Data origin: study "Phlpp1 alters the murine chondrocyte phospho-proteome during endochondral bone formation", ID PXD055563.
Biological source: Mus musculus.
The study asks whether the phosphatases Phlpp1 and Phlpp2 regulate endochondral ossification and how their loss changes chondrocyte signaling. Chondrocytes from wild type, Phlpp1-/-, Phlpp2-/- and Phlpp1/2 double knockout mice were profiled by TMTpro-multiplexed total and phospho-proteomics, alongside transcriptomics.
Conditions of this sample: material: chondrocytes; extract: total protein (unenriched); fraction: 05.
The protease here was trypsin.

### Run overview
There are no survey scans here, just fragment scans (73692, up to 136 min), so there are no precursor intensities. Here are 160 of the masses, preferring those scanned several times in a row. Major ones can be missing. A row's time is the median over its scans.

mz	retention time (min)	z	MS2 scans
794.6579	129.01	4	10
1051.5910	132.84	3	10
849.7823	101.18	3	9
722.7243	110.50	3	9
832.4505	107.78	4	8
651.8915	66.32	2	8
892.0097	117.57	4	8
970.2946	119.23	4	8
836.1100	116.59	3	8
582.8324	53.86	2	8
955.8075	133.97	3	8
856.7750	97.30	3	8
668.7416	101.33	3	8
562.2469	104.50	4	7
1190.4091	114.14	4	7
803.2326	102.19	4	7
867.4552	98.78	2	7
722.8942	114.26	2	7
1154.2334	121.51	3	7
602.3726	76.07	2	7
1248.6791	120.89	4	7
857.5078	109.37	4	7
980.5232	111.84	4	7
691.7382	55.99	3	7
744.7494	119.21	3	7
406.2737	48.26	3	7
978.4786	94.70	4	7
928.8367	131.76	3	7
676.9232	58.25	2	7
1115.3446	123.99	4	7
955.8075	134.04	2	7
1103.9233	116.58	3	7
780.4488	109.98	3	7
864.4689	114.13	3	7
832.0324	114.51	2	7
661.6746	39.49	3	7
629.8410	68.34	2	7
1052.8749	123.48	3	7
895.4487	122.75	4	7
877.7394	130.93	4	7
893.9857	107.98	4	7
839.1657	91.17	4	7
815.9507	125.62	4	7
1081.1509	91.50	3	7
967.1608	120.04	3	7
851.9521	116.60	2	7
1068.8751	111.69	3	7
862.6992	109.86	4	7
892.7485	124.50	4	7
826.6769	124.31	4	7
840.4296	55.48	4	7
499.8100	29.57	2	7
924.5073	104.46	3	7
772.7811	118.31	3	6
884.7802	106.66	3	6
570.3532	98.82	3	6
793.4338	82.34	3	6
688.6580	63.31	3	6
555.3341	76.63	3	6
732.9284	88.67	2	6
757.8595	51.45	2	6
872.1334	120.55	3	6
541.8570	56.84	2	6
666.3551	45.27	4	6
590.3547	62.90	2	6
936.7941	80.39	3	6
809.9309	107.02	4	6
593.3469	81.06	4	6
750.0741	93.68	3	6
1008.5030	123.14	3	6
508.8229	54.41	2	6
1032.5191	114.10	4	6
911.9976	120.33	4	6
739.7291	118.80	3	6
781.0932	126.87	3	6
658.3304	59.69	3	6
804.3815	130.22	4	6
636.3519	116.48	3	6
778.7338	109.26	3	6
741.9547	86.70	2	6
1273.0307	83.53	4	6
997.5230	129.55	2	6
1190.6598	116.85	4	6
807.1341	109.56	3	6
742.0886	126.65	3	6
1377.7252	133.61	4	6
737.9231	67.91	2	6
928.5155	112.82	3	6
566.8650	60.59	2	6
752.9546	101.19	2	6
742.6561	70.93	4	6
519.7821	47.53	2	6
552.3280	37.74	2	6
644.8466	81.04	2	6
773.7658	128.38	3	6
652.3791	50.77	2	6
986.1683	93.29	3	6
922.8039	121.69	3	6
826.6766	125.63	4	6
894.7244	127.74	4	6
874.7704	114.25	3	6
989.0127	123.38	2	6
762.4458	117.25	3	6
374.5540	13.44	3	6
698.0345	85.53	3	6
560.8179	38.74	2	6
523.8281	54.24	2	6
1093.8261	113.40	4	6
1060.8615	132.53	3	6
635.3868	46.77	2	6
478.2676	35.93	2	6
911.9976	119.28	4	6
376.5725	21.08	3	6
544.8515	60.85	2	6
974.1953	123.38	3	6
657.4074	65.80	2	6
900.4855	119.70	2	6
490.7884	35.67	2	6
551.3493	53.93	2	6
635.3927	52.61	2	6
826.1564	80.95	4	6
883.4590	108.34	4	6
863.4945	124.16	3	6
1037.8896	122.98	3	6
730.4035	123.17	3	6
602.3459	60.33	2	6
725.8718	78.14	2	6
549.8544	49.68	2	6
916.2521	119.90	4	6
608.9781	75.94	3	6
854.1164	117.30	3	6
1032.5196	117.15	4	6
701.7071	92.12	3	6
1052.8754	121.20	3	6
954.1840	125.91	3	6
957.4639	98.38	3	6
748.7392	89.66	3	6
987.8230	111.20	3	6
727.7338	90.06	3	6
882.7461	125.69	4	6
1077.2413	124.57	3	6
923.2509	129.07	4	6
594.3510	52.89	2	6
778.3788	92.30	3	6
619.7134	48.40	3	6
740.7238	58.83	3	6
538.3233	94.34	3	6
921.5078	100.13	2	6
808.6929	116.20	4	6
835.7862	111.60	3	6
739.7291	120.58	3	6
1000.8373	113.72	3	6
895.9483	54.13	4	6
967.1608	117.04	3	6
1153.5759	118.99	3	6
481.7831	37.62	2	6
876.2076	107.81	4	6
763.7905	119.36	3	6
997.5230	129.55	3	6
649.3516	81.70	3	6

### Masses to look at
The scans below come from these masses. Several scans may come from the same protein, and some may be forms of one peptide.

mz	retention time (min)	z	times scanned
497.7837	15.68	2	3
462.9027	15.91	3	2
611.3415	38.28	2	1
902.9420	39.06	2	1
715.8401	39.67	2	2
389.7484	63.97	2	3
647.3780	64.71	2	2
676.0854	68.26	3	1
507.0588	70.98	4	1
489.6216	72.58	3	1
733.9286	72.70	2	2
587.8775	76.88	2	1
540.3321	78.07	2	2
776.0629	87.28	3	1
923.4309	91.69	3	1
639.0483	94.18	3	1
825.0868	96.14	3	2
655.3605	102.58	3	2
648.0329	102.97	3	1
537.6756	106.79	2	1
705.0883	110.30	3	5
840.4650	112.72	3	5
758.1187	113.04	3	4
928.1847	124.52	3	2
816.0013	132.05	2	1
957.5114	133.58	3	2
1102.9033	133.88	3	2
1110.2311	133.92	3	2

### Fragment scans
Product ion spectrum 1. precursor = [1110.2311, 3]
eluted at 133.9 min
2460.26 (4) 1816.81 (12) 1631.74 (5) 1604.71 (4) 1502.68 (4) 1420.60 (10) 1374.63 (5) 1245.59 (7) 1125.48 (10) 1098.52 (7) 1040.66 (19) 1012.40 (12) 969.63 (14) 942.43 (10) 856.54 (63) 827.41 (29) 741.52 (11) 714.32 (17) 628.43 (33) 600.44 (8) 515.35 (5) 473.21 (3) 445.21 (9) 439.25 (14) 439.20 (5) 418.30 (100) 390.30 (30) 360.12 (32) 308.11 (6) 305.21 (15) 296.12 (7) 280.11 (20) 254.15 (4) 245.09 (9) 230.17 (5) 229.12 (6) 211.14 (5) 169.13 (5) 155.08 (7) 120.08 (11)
Peptide: not identified

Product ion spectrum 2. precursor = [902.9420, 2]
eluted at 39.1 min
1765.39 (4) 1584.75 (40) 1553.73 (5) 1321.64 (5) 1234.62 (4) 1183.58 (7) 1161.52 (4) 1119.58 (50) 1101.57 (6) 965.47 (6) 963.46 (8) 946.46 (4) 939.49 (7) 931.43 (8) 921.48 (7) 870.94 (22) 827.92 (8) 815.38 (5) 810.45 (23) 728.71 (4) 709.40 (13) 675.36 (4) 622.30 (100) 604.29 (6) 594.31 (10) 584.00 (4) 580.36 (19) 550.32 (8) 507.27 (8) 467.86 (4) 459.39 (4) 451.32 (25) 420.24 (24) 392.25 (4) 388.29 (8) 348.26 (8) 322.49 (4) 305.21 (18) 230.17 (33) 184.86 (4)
Peptide: (+304.21)-DSDPM(+15.99)ETEEK(+304.21) [0.99]
Source protein: 26S proteasome non-ATPase regulatory subunit 1 (Psmd1, Q3TXS7)
Fragment assignments: intact tag at 305.21, a1 at 392.25, b1 at 420.24, y1 at 451.32, b2 at 507.27, y2 at 580.36, a3 at 594.31, b3-H2O at 604.29, b3 at 622.30, y3 at 709.40, y4 at 810.45, precursor-CH4SO^2+ at 870.94, y5-H2O at 921.48, b6-CH4SO at 931.43, y5 at 939.49, y7-CH4SO at 1119.58, b8-CH4SO at 1161.52, y7 at 1183.58, y8-CH4SO at 1234.62, y9-CH4SO at 1321.64

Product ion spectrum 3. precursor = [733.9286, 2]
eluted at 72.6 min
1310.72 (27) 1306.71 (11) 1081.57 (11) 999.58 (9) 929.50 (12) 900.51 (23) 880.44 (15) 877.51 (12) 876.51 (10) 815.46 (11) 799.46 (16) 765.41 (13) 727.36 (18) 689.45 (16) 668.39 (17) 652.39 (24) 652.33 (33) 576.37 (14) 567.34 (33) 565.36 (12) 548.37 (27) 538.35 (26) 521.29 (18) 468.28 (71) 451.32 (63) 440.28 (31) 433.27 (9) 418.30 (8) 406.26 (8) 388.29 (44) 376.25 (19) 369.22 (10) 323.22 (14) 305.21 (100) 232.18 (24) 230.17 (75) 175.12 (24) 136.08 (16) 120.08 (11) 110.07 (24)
Peptide: (+304.21)-YVTFNSK(+304.21) [0.99]
Source protein: Sodium-coupled neutral amino acid symporter 1 (Slc38a1, Q8K2P7)
Fragment assignments: Imm-F at 120.08, Imm-Y at 136.08, intact tag at 305.21, a1 at 440.28, y1 at 451.32, b1 at 468.28, y2 at 538.35, b2 at 567.34, y3 at 652.39, b3 at 668.39, y4 at 799.46, b4 at 815.46, y5 at 900.51, b5 at 929.50, y6 at 999.58

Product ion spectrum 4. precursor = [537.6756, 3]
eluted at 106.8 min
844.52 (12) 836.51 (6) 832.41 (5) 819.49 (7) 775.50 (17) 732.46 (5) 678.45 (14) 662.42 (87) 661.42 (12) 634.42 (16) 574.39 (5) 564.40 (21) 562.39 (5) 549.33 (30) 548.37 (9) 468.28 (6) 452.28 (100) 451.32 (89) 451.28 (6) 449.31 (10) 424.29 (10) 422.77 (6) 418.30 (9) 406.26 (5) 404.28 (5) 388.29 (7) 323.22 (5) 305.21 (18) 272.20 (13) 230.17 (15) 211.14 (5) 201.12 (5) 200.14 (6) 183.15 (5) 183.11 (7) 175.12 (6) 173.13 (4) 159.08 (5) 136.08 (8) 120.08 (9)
Peptide: (+304.21)-FPILSANIK(+304.21) [0.99]
Source protein: 5'-nucleotidase (Nt5e, Q61503)
Fragment assignments: Imm-F at 120.08, SA internal at 159.08, LS-CO internal at 173.13, LS-H2O internal at 183.11, PI-CO internal at 183.15, LS internal at 201.12, PI internal at 211.14, intact tag at 305.21, a1 at 424.29, y1 at 451.32, b1 at 452.28, b2 at 549.33, y2 at 564.40, a3 at 634.42, y3-NH3 at 661.42, b3 at 662.42, y3 at 678.45, y4-NH3 at 732.46, b4 at 775.50, y5-NH3 at 819.49, y5 at 836.51, b5-H2O at 844.52

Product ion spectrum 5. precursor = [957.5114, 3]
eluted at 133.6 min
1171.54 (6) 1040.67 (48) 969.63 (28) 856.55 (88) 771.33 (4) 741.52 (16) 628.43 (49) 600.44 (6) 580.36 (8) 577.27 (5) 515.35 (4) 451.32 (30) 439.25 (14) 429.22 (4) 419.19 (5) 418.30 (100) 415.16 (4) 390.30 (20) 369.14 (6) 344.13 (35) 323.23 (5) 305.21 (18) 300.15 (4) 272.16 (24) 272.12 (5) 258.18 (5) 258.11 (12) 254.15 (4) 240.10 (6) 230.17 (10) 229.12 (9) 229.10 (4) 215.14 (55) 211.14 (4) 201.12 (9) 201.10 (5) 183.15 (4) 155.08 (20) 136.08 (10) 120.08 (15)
Peptide: (+304.21)-LPIIDIAPMDIGGAEQEFGVDIGPV [0.90]
Source protein: Collagen alpha-1(II) chain (Col2a1, P28481)
Fragment assignments: Imm-F at 120.08, GP internal at 155.08, PI-CO internal at 183.15, PM-CO internal at 201.10, ID-CO internal at 201.12, PI internal at 211.14, y2 at 215.14, PM internal at 229.10, ID internal at 229.12, EQ-H2O internal at 240.10, y3-H2O at 254.15, EQ internal at 258.11, GVD internal at 272.12, y3 at 272.16, DIA internal at 300.15, intact tag at 305.21, PMD internal at 344.13, a1 at 390.30, APMD internal at 415.16, b1 at 418.30, FGVD internal at 419.19, PIID internal at 439.25, b2 at 515.35, a3 at 600.44, b3 at 628.43, b4 at 741.52, b5 at 856.55, b6 at 969.63, b7 at 1040.67

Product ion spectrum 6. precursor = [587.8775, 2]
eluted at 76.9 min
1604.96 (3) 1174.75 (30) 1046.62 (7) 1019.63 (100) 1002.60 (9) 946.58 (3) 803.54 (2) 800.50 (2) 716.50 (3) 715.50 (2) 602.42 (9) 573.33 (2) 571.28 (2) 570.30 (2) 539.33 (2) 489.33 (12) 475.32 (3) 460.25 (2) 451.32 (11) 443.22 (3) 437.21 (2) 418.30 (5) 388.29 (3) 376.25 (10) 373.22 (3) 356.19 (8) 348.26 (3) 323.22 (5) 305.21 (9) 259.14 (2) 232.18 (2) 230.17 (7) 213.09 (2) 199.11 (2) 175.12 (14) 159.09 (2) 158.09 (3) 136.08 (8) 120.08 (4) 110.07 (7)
Peptide: (+304.21)-ALILSPTR [0.99]
Source protein: ATP-dependent RNA helicase DDX54 (Ddx54, Q8K4L0)
Fragment assignments: y1-NH3 at 158.09, y1 at 175.12, y2-NH3 at 259.14, intact tag at 305.21, a1 at 348.26, y3-NH3 at 356.19, y3 at 373.22, b1 at 376.25, y4-NH3 at 443.22, y4 at 460.25, b2 at 489.33, y5 at 573.33, b3 at 602.42, b4 at 715.50, precursor at 1174.75

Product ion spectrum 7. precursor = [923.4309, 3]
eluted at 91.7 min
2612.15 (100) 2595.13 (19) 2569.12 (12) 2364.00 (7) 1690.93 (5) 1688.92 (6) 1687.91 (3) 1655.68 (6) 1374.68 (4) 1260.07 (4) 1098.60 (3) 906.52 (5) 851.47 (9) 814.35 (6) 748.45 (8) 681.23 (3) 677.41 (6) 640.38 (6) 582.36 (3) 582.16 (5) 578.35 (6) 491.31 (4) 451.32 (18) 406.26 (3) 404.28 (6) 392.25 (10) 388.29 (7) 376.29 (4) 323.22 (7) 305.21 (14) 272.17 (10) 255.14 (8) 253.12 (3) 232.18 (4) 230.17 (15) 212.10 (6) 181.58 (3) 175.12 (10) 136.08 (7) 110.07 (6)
Peptide: (+304.21)-VFC(+57.02)NMETGETC(+57.02)VYPNPATVPR and a sodium ion in place of a proton (+21.982 Da), position not fixed by the fragments [0.40]; else something unlisted [0.60]
Source protein: Collagen alpha-1(II) chain (Col2a1, P28481), if the peptide is right
Fragment assignments: Imm-Y at 136.08, y1 at 175.12, y2-NH3 at 255.14, y2 at 272.17, intact tag at 305.21, a1 at 376.29, b1 at 404.28, y6 at 640.38, y8 at 851.47, y12 at 1374.68, b11 at 1655.68

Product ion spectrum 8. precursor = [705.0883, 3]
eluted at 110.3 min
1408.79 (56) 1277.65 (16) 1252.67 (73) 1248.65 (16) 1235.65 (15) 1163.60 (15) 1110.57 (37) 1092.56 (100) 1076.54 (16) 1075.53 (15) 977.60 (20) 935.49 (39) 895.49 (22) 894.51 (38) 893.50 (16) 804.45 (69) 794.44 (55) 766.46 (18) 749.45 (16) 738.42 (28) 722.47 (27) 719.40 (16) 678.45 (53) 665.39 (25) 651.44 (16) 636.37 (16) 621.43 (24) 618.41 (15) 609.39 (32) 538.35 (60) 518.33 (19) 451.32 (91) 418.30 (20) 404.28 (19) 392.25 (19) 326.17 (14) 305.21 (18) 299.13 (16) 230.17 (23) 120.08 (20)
Peptide: (+304.21)-VNFETNTVLLGGLK(+304.21) [0.99]
Source protein: Glutamine--fructose-6-phosphate aminotransferase [isomerizing] 2 (Gfpt2, Q9Z2Z9)
Fragment assignments: Imm-F at 120.08, intact tag at 305.21, b1 at 404.28, y1 at 451.32, b2 at 518.33, y3 at 621.43, b3 at 665.39, y4 at 678.45, b4 at 794.44, b5 at 895.49, b7-H2O at 1092.56, b7 at 1110.57
Another precursor seems to contribute: (+304.21)-IGNTGGMLDNILASK(+304.21) [z=3] - y2 at 538.35, y3 at 609.39, y4 at 722.47, b6 at 804.45, b7 at 935.49, b9 at 1163.60, b10 at 1277.65

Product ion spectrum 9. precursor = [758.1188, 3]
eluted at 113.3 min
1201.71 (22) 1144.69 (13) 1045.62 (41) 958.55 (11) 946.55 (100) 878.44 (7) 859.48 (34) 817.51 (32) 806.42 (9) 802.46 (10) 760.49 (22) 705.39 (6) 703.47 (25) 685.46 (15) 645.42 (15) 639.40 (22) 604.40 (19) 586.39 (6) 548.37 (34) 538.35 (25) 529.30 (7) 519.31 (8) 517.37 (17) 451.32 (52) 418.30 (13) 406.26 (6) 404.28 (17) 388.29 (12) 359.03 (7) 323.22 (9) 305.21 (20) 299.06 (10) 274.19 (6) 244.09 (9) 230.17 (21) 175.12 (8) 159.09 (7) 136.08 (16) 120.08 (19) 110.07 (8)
Peptide: (+304.21)-VLSVGGEVVGIVGYTSK(+304.21) [0.99]
Source protein: 5'-nucleotidase (Nt5e, Q61503)
Fragment assignments: Imm-Y at 136.08, GGE internal at 244.09, intact tag at 305.21, b1 at 404.28, y1 at 451.32, b2 at 517.37, y2 at 538.35, b3-H2O at 586.39, b3 at 604.40, y3 at 639.40, b4-H2O at 685.46, b4 at 703.47, b5 at 760.49, y4 at 802.46, b6 at 817.51, y5 at 859.48, b7 at 946.55, y6 at 958.55, b8 at 1045.62, b9 at 1144.69, b10 at 1201.71

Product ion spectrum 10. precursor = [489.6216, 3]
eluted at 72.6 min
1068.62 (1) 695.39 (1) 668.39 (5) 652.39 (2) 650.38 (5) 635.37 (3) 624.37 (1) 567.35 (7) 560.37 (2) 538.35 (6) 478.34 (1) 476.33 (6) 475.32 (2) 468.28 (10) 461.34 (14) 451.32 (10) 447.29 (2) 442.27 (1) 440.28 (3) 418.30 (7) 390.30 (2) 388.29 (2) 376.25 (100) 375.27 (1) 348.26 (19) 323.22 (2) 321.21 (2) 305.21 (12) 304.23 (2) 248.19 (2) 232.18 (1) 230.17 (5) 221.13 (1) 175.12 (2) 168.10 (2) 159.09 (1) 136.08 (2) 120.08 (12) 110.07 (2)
The same neutral mass as scan 3, in a different charge state and at about the same time. Recurring here: scan 3's b1, b2, b3, y1, y2 and y3.
Peptide: (+304.21)-YVTFNSK(+304.21) [0.99]
Source protein: Sodium-coupled neutral amino acid symporter 1 (Slc38a1, Q8K2P7)
Fragment assignments: Imm-F at 120.08, Imm-Y at 136.08, intact tag at 305.21, a1 at 440.28, y1 at 451.32, b1 at 468.28, y2 at 538.35, b2 at 567.35, y3-NH3 at 635.37, b3-H2O at 650.38, y3 at 652.39, b3 at 668.39

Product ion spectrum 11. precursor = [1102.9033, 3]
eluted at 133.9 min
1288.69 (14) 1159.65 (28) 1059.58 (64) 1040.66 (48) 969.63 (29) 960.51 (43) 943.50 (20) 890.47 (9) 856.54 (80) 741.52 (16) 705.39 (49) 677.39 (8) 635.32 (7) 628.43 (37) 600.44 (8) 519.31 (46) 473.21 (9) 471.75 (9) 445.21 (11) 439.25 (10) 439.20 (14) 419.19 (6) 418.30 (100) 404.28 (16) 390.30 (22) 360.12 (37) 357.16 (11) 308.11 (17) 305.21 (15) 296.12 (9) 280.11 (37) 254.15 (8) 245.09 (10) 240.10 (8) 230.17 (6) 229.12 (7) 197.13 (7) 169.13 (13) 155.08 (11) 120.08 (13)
Against scan 5, this peptide measures about 436.18 Da heavier. Recurring here: that scan's b1, b3, b4, b5, b6 and b7.
Peptide: (+304.21)-LPIIDIAPM(+15.99)DIGGAEQEFGVDIGPVC(+57.02)FL [0.90]
Source protein: Collagen alpha-1(II) chain (Col2a1, P28481)
Fragment assignments: Imm-F at 120.08, GP internal at 155.08, PV-CO internal at 169.13, PV internal at 197.13, ID internal at 229.12, PM(+15.99) internal at 245.09, GPV internal at 254.15, C(+57.02)F-CO internal at 280.11, intact tag at 305.21, C(+57.02)F internal at 308.11, PVC(+57.02) internal at 357.16, PM(+15.99)D internal at 360.12, a1 at 390.30, b1 at 418.30, FGVD internal at 419.19, y3 at 439.20, PIID internal at 439.25, PM(+15.99)DI internal at 473.21, a3 at 600.44, b3 at 628.43, y5 at 635.32, b4 at 741.52, b5 at 856.54, b6 at 969.63, b7 at 1040.66

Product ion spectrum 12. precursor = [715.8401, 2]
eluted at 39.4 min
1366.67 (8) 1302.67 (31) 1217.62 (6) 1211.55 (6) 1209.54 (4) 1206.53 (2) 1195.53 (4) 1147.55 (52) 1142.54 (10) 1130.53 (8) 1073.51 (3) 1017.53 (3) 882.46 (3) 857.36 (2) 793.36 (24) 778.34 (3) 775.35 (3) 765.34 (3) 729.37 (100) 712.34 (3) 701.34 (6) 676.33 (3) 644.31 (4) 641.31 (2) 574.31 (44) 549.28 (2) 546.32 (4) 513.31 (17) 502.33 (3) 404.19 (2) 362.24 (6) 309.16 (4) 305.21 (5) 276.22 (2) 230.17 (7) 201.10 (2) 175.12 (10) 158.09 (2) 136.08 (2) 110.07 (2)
Peptide: (+304.21)-GPDPM(+15.99)QYM(+15.99)R [0.90]
Source protein: Collagen alpha-1(II) chain (Col2a1, P28481)
Fragment assignments: Imm-Y at 136.08, y1-NH3 at 158.09, y1 at 175.12, intact tag at 305.21, b1 at 362.24, a3 at 546.32, y4-CH4SO at 549.28, b3 at 574.31, y6-CH4SO at 793.36, y6 at 857.36, b6-CH4SO at 882.46

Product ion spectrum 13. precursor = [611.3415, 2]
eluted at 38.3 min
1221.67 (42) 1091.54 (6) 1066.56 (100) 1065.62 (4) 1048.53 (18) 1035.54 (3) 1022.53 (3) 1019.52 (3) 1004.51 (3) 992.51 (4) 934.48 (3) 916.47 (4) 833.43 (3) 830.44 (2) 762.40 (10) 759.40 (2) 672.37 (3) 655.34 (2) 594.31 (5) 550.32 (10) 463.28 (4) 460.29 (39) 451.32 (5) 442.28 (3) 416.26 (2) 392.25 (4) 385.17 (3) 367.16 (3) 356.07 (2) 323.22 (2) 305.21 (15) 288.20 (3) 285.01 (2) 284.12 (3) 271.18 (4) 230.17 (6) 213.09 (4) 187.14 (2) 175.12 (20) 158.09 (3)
Peptide: (+304.21)-SASPDATIR [0.99]
Source protein: Pre-mRNA-processing factor 19 (Prpf19, Q99KP6)
Fragment assignments: y1-NH3 at 158.09, y1 at 175.12, y2-NH3 at 271.18, PDA internal at 284.12, y2 at 288.20, intact tag at 305.21, PDAT internal at 385.17, b1 at 392.25, y4-H2O at 442.28, y4 at 460.29, b2 at 463.28, b3 at 550.32, y6-NH3 at 655.34, y6 at 672.37, y7 at 759.40, b5 at 762.40, y8 at 830.44, b6 at 833.43, b7-H2O at 916.47, b7 at 934.48, precursor at 1221.67

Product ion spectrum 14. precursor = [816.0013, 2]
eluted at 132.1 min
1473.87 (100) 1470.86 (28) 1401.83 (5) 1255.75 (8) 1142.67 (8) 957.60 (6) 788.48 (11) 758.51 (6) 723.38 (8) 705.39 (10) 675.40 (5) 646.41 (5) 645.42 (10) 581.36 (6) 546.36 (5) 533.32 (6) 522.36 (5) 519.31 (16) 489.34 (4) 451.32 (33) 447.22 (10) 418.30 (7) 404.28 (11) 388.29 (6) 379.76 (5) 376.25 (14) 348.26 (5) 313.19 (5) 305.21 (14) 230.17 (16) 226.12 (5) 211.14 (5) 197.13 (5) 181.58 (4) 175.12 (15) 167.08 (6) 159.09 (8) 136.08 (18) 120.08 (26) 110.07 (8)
Peptide: (+304.21)-ALGVLAQLIWSR [0.99]
Source protein: Citrate synthase, mitochondrial (Cs, Q9CZU6)
Fragment assignments: Imm-W at 159.09, y1 at 175.12, intact tag at 305.21, a1 at 348.26, b1 at 376.25, b2 at 489.34, b3 at 546.36, b4 at 645.42, b5 at 758.51, b7 at 957.60, y10 at 1142.67, y11 at 1255.75

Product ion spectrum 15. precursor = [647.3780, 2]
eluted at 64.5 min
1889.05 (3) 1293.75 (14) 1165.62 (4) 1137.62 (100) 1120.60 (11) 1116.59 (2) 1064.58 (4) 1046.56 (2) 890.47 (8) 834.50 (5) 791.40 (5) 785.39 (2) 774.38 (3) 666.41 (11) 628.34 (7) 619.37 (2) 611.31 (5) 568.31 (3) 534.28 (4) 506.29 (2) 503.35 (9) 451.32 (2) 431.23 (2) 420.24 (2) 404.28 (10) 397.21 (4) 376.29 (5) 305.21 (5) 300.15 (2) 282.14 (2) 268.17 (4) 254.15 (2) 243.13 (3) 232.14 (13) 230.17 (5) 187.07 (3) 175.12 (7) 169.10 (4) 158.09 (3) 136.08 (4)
Peptide: (+304.21)-VVYPAVEGR [0.99]
Source protein: 5'-nucleotidase (Nt5e, Q61503)
Fragment assignments: Imm-Y at 136.08, y1-NH3 at 158.09, y1 at 175.12, y2 at 232.14, PAV internal at 268.17, AVE-H2O internal at 282.14, AVE internal at 300.15, intact tag at 305.21, a1 at 376.29, PAVE internal at 397.21, b1 at 404.28, VYPA internal at 431.23, b2 at 503.35, y6-NH3 at 611.31, y6 at 628.34, b3 at 666.41, y7-NH3 at 774.38, y7 at 791.40, b5 at 834.50, y8 at 890.47, precursor at 1293.75

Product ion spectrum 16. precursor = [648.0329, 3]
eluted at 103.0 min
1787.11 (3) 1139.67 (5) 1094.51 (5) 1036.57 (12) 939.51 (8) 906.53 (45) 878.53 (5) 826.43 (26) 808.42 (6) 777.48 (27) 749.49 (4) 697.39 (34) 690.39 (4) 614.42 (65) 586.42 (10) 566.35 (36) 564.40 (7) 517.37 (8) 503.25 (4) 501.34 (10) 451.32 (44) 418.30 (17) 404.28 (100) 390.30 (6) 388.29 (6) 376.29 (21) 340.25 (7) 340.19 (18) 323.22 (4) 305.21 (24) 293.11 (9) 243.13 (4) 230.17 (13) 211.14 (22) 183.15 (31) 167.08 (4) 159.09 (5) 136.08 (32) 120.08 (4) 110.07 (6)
Peptide: (+304.21)-VPIYEPLEMDK(+304.21) [0.99]
Source protein: 5'-nucleotidase (Nt5e, Q61503)
Fragment assignments: Imm-Y at 136.08, PI-CO internal at 183.15, PI internal at 211.14, LE internal at 243.13, YE internal at 293.11, intact tag at 305.21, EPL internal at 340.19, a1 at 376.29, b1 at 404.28, y1 at 451.32, b2 at 501.34, PIYE internal at 503.25, y2 at 566.35, a3 at 586.42, b3 at 614.42, y3 at 697.39, a4 at 749.49, b4 at 777.48, y4-H2O at 808.42, y4 at 826.43, a5 at 878.53, b5 at 906.53, y5 at 939.51, y6 at 1036.57

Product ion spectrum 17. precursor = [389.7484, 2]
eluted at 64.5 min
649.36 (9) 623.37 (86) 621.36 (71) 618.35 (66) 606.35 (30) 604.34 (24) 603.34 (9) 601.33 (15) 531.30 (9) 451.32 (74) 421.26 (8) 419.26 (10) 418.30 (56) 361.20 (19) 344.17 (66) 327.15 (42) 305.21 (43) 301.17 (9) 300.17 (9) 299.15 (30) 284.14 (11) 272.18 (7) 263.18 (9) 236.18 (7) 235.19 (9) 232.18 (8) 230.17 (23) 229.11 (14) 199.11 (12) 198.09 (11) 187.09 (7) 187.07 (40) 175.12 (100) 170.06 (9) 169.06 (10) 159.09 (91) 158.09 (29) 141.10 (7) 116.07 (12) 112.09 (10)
Peptide: no reliable match

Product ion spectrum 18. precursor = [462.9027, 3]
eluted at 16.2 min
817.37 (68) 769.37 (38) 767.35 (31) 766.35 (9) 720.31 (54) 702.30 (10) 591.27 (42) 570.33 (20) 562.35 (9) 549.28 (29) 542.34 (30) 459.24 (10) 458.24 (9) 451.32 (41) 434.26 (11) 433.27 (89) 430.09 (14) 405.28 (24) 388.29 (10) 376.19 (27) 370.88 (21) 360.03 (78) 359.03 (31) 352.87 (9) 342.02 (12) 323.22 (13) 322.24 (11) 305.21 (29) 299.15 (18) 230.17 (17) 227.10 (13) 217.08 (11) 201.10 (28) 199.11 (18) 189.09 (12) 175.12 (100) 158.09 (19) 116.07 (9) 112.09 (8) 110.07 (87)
Peptide: (+304.21)-QHPEEASER [0.99]
Source protein: Tight junction protein 1 (Tjp1, P39447)
Fragment assignments: Imm-H at 110.07, Imm-R-NH3 at 112.09, y1-NH3 at 158.09, y1 at 175.12, SE-CO internal at 189.09, PE-CO internal at 199.11, SE internal at 217.08, PE internal at 227.10, intact tag at 305.21, a1 at 405.28, b1 at 433.27, a2 at 542.34, b2 at 570.33, y5 at 591.27, y6-H2O at 702.30, y6 at 720.31, y7 at 817.37

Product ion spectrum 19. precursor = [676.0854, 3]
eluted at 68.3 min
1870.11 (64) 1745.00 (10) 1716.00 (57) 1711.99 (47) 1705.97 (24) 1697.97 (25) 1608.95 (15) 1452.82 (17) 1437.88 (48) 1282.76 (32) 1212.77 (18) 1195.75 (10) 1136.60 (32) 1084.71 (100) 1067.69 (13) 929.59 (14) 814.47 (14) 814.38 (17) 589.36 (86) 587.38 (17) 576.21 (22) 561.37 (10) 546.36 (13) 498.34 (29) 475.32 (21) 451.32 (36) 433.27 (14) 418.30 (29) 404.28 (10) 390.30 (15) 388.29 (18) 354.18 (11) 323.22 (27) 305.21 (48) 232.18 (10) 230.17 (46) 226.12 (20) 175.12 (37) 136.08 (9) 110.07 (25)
Peptide: (+304.21)-LGNPQQPGK(+304.21)PLIR [0.99]
Source protein: Double-strand break repair protein MRE11 (Mre11, Q61216)
Fragment assignments: y1 at 175.12, PQ internal at 226.12, intact tag at 305.21, PQQ internal at 354.18, a1 at 390.30, b1 at 418.30, b2 at 475.32, y4 at 498.34, a3 at 561.37, PGK(+304.21) internal at 587.38, b3 at 589.36, b5 at 814.47, y7-NH3 at 1067.69, y7 at 1084.71, y8-NH3 at 1195.75, y8 at 1212.77, y10 at 1437.88, y12 at 1608.95

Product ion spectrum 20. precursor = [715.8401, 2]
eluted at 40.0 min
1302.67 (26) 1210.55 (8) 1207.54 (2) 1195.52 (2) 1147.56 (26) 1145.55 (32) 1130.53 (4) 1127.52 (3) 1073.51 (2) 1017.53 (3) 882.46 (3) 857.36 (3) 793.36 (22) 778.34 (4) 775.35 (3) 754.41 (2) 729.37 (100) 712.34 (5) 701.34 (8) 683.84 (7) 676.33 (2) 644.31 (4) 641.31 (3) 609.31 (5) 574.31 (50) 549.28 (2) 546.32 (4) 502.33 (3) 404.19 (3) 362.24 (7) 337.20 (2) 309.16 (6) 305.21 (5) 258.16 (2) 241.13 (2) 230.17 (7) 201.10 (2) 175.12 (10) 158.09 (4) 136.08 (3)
Same precursor as scan 12. The peaks in common include that scan's b1, b3, y1 and y6.
Peptide: (+304.21)-GPDPM(+15.99)QYM(+15.99)R [0.90]
Source protein: Collagen alpha-1(II) chain (Col2a1, P28481)
Fragment assignments: Imm-Y at 136.08, y1-NH3 at 158.09, y1 at 175.12, y2-CH4SO at 258.16, intact tag at 305.21, b1 at 362.24, a3 at 546.32, y4-CH4SO at 549.28, b3 at 574.31, precursor-CH4SO^2+ at 683.84, b5-CH4SO at 754.41, y6-CH4SO at 793.36, y6 at 857.36, b6-CH4SO at 882.46

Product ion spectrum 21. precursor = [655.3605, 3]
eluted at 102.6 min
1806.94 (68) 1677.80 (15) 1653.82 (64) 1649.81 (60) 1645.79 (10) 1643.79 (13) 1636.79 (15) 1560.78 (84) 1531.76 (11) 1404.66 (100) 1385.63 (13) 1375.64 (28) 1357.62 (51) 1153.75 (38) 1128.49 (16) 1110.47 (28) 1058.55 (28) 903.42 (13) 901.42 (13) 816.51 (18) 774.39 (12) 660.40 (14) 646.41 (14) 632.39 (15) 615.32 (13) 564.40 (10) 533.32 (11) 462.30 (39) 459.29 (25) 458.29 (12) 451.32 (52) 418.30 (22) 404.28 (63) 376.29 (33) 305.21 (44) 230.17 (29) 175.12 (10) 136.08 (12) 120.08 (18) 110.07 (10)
Peptide: unknown

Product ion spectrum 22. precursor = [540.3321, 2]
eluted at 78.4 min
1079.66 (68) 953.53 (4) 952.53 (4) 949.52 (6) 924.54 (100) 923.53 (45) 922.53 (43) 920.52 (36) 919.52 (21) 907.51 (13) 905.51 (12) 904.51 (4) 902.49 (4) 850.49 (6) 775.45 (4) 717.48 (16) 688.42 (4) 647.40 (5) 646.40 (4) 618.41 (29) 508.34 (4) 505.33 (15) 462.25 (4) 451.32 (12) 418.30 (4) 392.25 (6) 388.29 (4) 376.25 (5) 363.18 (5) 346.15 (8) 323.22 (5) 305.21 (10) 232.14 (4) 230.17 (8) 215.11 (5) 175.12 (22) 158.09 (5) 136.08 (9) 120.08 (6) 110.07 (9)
Peptide: (+304.21)-SLLVMGR [0.99]
Source protein: Glutamine--fructose-6-phosphate aminotransferase [isomerizing] 2 (Gfpt2, Q9Z2Z9)
Fragment assignments: y1-NH3 at 158.09, y1 at 175.12, y2-NH3 at 215.11, y2 at 232.14, intact tag at 305.21, y3-NH3 at 346.15, y3 at 363.18, b1 at 392.25, y4 at 462.25, b2 at 505.33, b3 at 618.41, y6 at 688.42, b4 at 717.48, precursor at 1079.66

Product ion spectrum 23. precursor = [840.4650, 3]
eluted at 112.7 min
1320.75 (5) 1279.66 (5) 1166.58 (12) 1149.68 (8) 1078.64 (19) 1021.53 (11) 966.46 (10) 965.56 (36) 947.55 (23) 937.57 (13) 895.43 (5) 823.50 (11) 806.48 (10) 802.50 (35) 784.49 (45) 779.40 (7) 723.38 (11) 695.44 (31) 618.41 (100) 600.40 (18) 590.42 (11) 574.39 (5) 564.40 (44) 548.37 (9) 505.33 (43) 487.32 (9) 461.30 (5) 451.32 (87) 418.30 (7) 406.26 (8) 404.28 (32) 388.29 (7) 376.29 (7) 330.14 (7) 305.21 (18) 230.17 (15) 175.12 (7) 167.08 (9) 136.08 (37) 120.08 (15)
Peptide: (+304.21)-VTLPSYLANGGDGFQMIK(+304.21) [0.99]
Source protein: 5'-nucleotidase (Nt5e, Q61503)
Fragment assignments: Imm-F at 120.08, Imm-Y at 136.08, intact tag at 305.21, a1 at 376.29, b1 at 404.28, y1 at 451.32, b2-H2O at 487.32, b2 at 505.33, y2 at 564.40, a3 at 590.42, b3-H2O at 600.40, b3 at 618.41, y3 at 695.44, b5-H2O at 784.49, b5 at 802.50, y4-NH3 at 806.48, y4 at 823.50, a6 at 937.57, b6-H2O at 947.55, b6 at 965.56, b7 at 1078.64, b8 at 1149.68, b10 at 1320.75

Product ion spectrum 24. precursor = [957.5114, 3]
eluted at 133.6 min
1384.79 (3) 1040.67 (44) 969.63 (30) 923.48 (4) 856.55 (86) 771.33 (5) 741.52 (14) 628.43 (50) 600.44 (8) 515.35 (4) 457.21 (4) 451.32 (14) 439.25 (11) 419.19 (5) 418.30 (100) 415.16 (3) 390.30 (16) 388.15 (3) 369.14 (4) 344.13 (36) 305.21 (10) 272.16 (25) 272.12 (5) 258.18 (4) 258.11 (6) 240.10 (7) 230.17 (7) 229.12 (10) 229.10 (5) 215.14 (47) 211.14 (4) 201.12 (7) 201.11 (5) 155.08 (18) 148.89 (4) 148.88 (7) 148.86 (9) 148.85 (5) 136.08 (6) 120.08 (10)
Same precursor as scan 5 and at about the same time. Shared peaks include that scan's b2, b3, b4, b5, b6, b7, y2 and y3.
Peptide: (+304.21)-LPIIDIAPMDIGGAEQEFGVDIGPV [0.90]
Source protein: Collagen alpha-1(II) chain (Col2a1, P28481)
Fragment assignments: Imm-F at 120.08, GP internal at 155.08, PM-CO internal at 201.11, ID-CO internal at 201.12, PI internal at 211.14, y2 at 215.14, PM internal at 229.10, ID internal at 229.12, EQ-H2O internal at 240.10, EQ internal at 258.11, GVD internal at 272.12, y3 at 272.16, intact tag at 305.21, PMD internal at 344.13, a1 at 390.30, APMD internal at 415.16, b1 at 418.30, FGVD internal at 419.19, PIID internal at 439.25, PMDI internal at 457.21, b2 at 515.35, a3 at 600.44, b3 at 628.43, b4 at 741.52, b5 at 856.55, b6 at 969.63, b7 at 1040.67

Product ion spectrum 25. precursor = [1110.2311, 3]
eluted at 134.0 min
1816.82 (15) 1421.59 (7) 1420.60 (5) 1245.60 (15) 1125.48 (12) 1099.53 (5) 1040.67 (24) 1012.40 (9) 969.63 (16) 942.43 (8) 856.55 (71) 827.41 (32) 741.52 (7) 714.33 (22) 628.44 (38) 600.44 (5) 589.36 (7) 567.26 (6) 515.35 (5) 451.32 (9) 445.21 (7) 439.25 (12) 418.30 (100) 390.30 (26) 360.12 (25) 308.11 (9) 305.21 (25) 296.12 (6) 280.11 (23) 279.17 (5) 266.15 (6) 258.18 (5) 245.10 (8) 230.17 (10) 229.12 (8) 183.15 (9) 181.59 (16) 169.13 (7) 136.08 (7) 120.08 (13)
Peptide: unknown

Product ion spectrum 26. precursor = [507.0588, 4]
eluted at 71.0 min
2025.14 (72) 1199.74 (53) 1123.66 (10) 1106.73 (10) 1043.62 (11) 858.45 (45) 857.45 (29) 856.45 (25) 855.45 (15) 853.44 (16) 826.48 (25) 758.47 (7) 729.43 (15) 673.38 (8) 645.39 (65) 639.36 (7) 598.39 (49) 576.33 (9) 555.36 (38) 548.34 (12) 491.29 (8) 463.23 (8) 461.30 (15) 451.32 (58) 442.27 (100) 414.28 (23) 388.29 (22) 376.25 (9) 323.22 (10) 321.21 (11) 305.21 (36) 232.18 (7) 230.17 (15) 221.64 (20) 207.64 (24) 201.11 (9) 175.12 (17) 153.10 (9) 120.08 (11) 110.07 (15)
Peptide: (+304.21)-HLPK(+304.21)DPMFK(+304.21) [0.99]
Source protein: Citrate synthase, mitochondrial (Cs, Q9CZU6)
Fragment assignments: Imm-H at 110.07, Imm-F at 120.08, b1^2+ at 221.64, intact tag at 305.21, a1 at 414.28, b1 at 442.27, y1 at 451.32, K(+304.21)D internal at 548.34, b2 at 555.36, y2 at 598.39, PK(+304.21)D internal at 645.39, y3 at 729.43, LPK(+304.21)D internal at 758.47, y4 at 826.48, b5 at 1199.74

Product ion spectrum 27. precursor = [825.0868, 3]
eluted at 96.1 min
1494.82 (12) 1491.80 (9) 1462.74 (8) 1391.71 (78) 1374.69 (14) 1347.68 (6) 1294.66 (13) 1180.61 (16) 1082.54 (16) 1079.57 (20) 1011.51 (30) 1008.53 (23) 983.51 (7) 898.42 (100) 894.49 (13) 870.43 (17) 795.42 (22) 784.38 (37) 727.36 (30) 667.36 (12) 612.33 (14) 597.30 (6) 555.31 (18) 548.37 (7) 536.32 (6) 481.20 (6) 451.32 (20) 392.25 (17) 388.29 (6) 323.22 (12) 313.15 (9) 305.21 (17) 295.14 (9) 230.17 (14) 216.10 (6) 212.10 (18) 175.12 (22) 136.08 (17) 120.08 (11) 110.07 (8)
Peptide: (+304.21)-SYGDGNLAPNTANVQMTFLR [0.99]
Source protein: Collagen alpha-1(II) chain (Col2a1, P28481)
Fragment assignments: Imm-F at 120.08, Imm-Y at 136.08, y1 at 175.12, PN internal at 212.10, NT internal at 216.10, PNT-H2O internal at 295.14, intact tag at 305.21, PNT internal at 313.15, b1 at 392.25, y4 at 536.32, b2 at 555.31, PNTANV internal at 597.30, b3 at 612.33, y5 at 667.36, b4 at 727.36, b5 at 784.38, y6 at 795.42, a6 at 870.43, y7 at 894.49, b6 at 898.42, a7 at 983.51, y8 at 1008.53, b7 at 1011.51, y9 at 1079.57, b8 at 1082.54, y10 at 1180.61, y11 at 1294.66, y12-NH3 at 1374.69, y12 at 1391.71, y13 at 1462.74

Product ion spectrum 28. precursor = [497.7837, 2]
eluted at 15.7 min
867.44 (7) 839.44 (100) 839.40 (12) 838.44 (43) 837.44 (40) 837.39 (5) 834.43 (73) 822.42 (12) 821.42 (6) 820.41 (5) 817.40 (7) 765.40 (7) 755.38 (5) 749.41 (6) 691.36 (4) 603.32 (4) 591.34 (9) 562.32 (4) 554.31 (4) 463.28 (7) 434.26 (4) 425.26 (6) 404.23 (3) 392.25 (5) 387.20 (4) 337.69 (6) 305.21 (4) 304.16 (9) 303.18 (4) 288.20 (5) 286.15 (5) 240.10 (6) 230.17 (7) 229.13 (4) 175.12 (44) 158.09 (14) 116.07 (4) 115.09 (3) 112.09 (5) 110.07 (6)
Peptide: (+304.21)-SAQTGAR [0.99]
Source protein: ATP-dependent RNA helicase DDX54 (Ddx54, Q8K4L0)
Fragment assignments: Imm-R-NH3 at 112.09, y1-NH3 at 158.09, y1 at 175.12, y2-NH3 at 229.13, y3-NH3 at 286.15, y3 at 303.18, intact tag at 305.21, y4-NH3 at 387.20, b1 at 392.25, y4 at 404.23, b2 at 463.28, b3 at 591.34, y6 at 603.32, b5 at 749.41

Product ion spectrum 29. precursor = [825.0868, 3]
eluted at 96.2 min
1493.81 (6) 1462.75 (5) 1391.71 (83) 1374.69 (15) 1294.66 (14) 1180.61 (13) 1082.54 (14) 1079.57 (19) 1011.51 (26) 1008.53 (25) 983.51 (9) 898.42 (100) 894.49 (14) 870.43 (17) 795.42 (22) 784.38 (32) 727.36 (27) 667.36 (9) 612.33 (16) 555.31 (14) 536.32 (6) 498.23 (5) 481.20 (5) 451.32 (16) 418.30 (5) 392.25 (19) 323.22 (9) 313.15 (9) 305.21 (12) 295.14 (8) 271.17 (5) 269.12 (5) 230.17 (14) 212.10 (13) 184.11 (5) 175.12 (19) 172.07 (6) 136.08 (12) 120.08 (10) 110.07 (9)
Same precursor as scan 27 and at about the same time. Shared peaks include scan 27's y6, y7, y8, y9, y10, y11, y12 and y13.
Peptide: (+304.21)-SYGDGNLAPNTANVQMTFLR [0.99]
Source protein: Collagen alpha-1(II) chain (Col2a1, P28481)
Fragment assignments: Imm-F at 120.08, Imm-Y at 136.08, GN internal at 172.07, y1 at 175.12, PN-CO internal at 184.11, PN internal at 212.10, PNT-H2O internal at 295.14, intact tag at 305.21, PNT internal at 313.15, b1 at 392.25, PNTAN internal at 498.23, y4 at 536.32, b2 at 555.31, b3 at 612.33, y5 at 667.36, b4 at 727.36, b5 at 784.38, y6 at 795.42, a6 at 870.43, y7 at 894.49, b6 at 898.42, a7 at 983.51, y8 at 1008.53, b7 at 1011.51, y9 at 1079.57, b8 at 1082.54, y10 at 1180.61, y11 at 1294.66, y12-NH3 at 1374.69, y12 at 1391.71, y13 at 1462.75

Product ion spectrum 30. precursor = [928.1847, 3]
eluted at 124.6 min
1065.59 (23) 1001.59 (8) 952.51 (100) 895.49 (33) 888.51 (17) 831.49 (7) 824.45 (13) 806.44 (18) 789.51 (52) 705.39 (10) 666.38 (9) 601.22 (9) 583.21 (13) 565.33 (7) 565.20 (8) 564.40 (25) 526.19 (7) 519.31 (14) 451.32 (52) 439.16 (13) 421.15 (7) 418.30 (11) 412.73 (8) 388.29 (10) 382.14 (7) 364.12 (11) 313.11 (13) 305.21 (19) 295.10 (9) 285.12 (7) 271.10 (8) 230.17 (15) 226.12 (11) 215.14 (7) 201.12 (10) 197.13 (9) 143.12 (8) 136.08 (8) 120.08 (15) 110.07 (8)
Peptide: (+304.21)-M(+15.99)ITSAAGIISLLDEEEPQLK(+304.21) [0.90]
Source protein: 26S proteasome non-ATPase regulatory subunit 1 (Psmd1, Q3TXS7)
Fragment assignments: IT-H2O internal at 197.13, IS internal at 201.12, IT internal at 215.14, PQ internal at 226.12, intact tag at 305.21, y1 at 451.32, y2 at 564.40, b2 at 565.33, b3 at 666.38, y4 at 789.51, b5-H2O at 806.44, b5 at 824.45, b6-CH4SO at 831.49, b7-CH4SO at 888.51, b6 at 895.49, b7 at 952.51, b8-CH4SO at 1001.59, b8 at 1065.59

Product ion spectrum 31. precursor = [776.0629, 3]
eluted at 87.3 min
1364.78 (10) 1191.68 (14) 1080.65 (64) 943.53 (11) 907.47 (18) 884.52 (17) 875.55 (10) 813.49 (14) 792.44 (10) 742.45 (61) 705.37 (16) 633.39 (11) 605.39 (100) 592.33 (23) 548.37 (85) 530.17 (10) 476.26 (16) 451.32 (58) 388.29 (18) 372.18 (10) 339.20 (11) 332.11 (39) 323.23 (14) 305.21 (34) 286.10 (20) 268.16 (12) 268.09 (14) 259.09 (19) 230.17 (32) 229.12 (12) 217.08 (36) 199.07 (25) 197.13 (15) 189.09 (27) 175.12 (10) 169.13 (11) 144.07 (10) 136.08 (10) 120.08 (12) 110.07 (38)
Peptide: DTSEDVEELVEPVAAHGPK(+304.21) [0.90]
Source protein: 26S proteasome non-ATPase regulatory subunit 1 (Psmd1, Q3TXS7)
Fragment assignments: Imm-H at 110.07, PV-CO internal at 169.13, a2 at 189.09, PV internal at 197.13, b2-H2O at 199.07, b2 at 217.08, VE internal at 229.12, EE internal at 259.09, PVA internal at 268.16, b3-H2O at 286.10, intact tag at 305.21, SED internal at 332.11, PVAA internal at 339.20, EEL internal at 372.18, y1 at 451.32, PVAAH internal at 476.26, b5-H2O at 530.17, y2 at 548.37, y3 at 605.39, y4 at 742.45, y5 at 813.49, y6 at 884.52, y8 at 1080.65, y9-H2O at 1191.68

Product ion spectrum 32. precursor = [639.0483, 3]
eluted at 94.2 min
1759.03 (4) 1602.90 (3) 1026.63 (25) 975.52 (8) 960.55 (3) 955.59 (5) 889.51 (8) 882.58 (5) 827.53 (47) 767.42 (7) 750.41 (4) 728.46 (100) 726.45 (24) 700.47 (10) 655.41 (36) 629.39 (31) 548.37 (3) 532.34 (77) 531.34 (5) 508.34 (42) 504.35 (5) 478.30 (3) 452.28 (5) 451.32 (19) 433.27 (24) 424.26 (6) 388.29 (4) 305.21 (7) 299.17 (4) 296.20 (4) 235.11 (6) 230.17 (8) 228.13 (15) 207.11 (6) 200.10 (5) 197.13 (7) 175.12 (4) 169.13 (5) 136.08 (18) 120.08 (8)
Peptide: (+304.21)-QVPVVQAYAFGK(+304.21) [0.99]
Source protein: 5'-nucleotidase (Nt5e, Q61503)
Fragment assignments: Imm-F at 120.08, Imm-Y at 136.08, VP-CO internal at 169.13, VP internal at 197.13, QA internal at 200.10, AY-CO internal at 207.11, VQ internal at 228.13, AY internal at 235.11, VPV internal at 296.20, VQA internal at 299.17, intact tag at 305.21, PVVQ internal at 424.26, b1 at 433.27, y1 at 451.32, a2 at 504.35, y2 at 508.34, b2 at 532.34, b3 at 629.39, y3 at 655.41, a4 at 700.47, y4 at 726.45, b4 at 728.46, b5 at 827.53, y5 at 889.51, b6 at 955.59, y6 at 960.55, b7 at 1026.63

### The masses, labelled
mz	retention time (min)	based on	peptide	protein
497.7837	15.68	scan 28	(+304.21)-SAQTGAR	Ddx54
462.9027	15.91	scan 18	(+304.21)-QHPEEASER	Tjp1
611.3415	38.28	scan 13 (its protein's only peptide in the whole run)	(+304.21)-SASPDATIR	Prpf19 (rests on one peptide)
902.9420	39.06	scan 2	(+304.21)-DSDPM(+15.99)ETEEK(+304.21)	Psmd1
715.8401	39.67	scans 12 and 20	(+304.21)-GPDPM(+15.99)QYM(+15.99)R	Col2a1
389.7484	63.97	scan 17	no label	-
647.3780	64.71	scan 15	(+304.21)-VVYPAVEGR	Nt5e
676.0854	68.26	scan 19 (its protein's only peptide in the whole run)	(+304.21)-LGNPQQPGK(+304.21)PLIR	Mre11 (rests on one peptide)
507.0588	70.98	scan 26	(+304.21)-HLPK(+304.21)DPMFK(+304.21)	Cs
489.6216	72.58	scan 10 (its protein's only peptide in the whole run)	(+304.21)-YVTFNSK(+304.21)	Slc38a1 (rests on one peptide)
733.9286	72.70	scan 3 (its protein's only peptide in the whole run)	(+304.21)-YVTFNSK(+304.21)	Slc38a1 (rests on one peptide)
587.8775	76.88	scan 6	(+304.21)-ALILSPTR	Ddx54
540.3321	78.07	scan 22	(+304.21)-SLLVMGR	Gfpt2
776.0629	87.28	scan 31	DTSEDVEELVEPVAAHGPK(+304.21)	Psmd1
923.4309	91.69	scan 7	(+304.21)-VFC(+57.02)NMETGETC(+57.02)VYPNPATVPR with a sodium ion in place of a proton (+21.982 Da) (unlocalised) (only a guess)	Col2a1, if the peptide is right
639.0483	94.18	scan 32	(+304.21)-QVPVVQAYAFGK(+304.21)	Nt5e
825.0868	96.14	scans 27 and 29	(+304.21)-SYGDGNLAPNTANVQMTFLR	Col2a1
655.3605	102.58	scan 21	no label	-
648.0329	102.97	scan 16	(+304.21)-VPIYEPLEMDK(+304.21)	Nt5e
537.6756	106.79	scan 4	(+304.21)-FPILSANIK(+304.21)	Nt5e
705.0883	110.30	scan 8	(+304.21)-VNFETNTVLLGGLK(+304.21)	Gfpt2
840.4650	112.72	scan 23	(+304.21)-VTLPSYLANGGDGFQMIK(+304.21)	Nt5e
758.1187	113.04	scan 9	(+304.21)-VLSVGGEVVGIVGYTSK(+304.21)	Nt5e
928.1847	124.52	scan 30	(+304.21)-M(+15.99)ITSAAGIISLLDEEEPQLK(+304.21)	Psmd1
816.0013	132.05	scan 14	(+304.21)-ALGVLAQLIWSR	Cs
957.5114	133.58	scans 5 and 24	(+304.21)-LPIIDIAPMDIGGAEQEFGVDIGPV	Col2a1
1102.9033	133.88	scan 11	(+304.21)-LPIIDIAPM(+15.99)DIGGAEQEFGVDIGPVC(+57.02)FL	Col2a1
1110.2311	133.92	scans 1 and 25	no label	-

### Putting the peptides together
- Scans 2, 30 and 31: 3 peptides of 26S proteasome non-ATPase regulatory subunit 1 (Psmd1, Q3TXS7). These scans cover residues 1-20, 293-302 and 916-934 of its 953 residues.
- Scans 4, 9, 15, 16, 23 and 32: 6 peptides of 5'-nucleotidase (Nt5e, Q61503). These scans cover residues 139-147, 165-181, 276-287, 483-493, 497-514 and 539-547 of its 576 residues.
- Scans 5, 11, 12, 20, 24, 27 and 29: 4 peptides of Collagen alpha-1(II) chain (Col2a1, P28481). These scans cover residues 1232-1240, 1360-1379 and 1460-1487 of its 1487 residues. Scan 7 may belong here too.
- Scans 6 and 28: 2 peptides of ATP-dependent RNA helicase DDX54 (Ddx54, Q8K4L0). These scans cover residues 161-175 of its 874 residues.
- Scans 8 and 22: 2 peptides of Glutamine--fructose-6-phosphate aminotransferase [isomerizing] 2 (Gfpt2, Q9Z2Z9). These scans cover residues 345-358 and 540-546 of its 682 residues.
- Scans 14 and 26: 2 peptides of Citrate synthase, mitochondrial (Cs, Q9CZU6). These scans cover residues 367-375 and 429-440 of its 464 residues.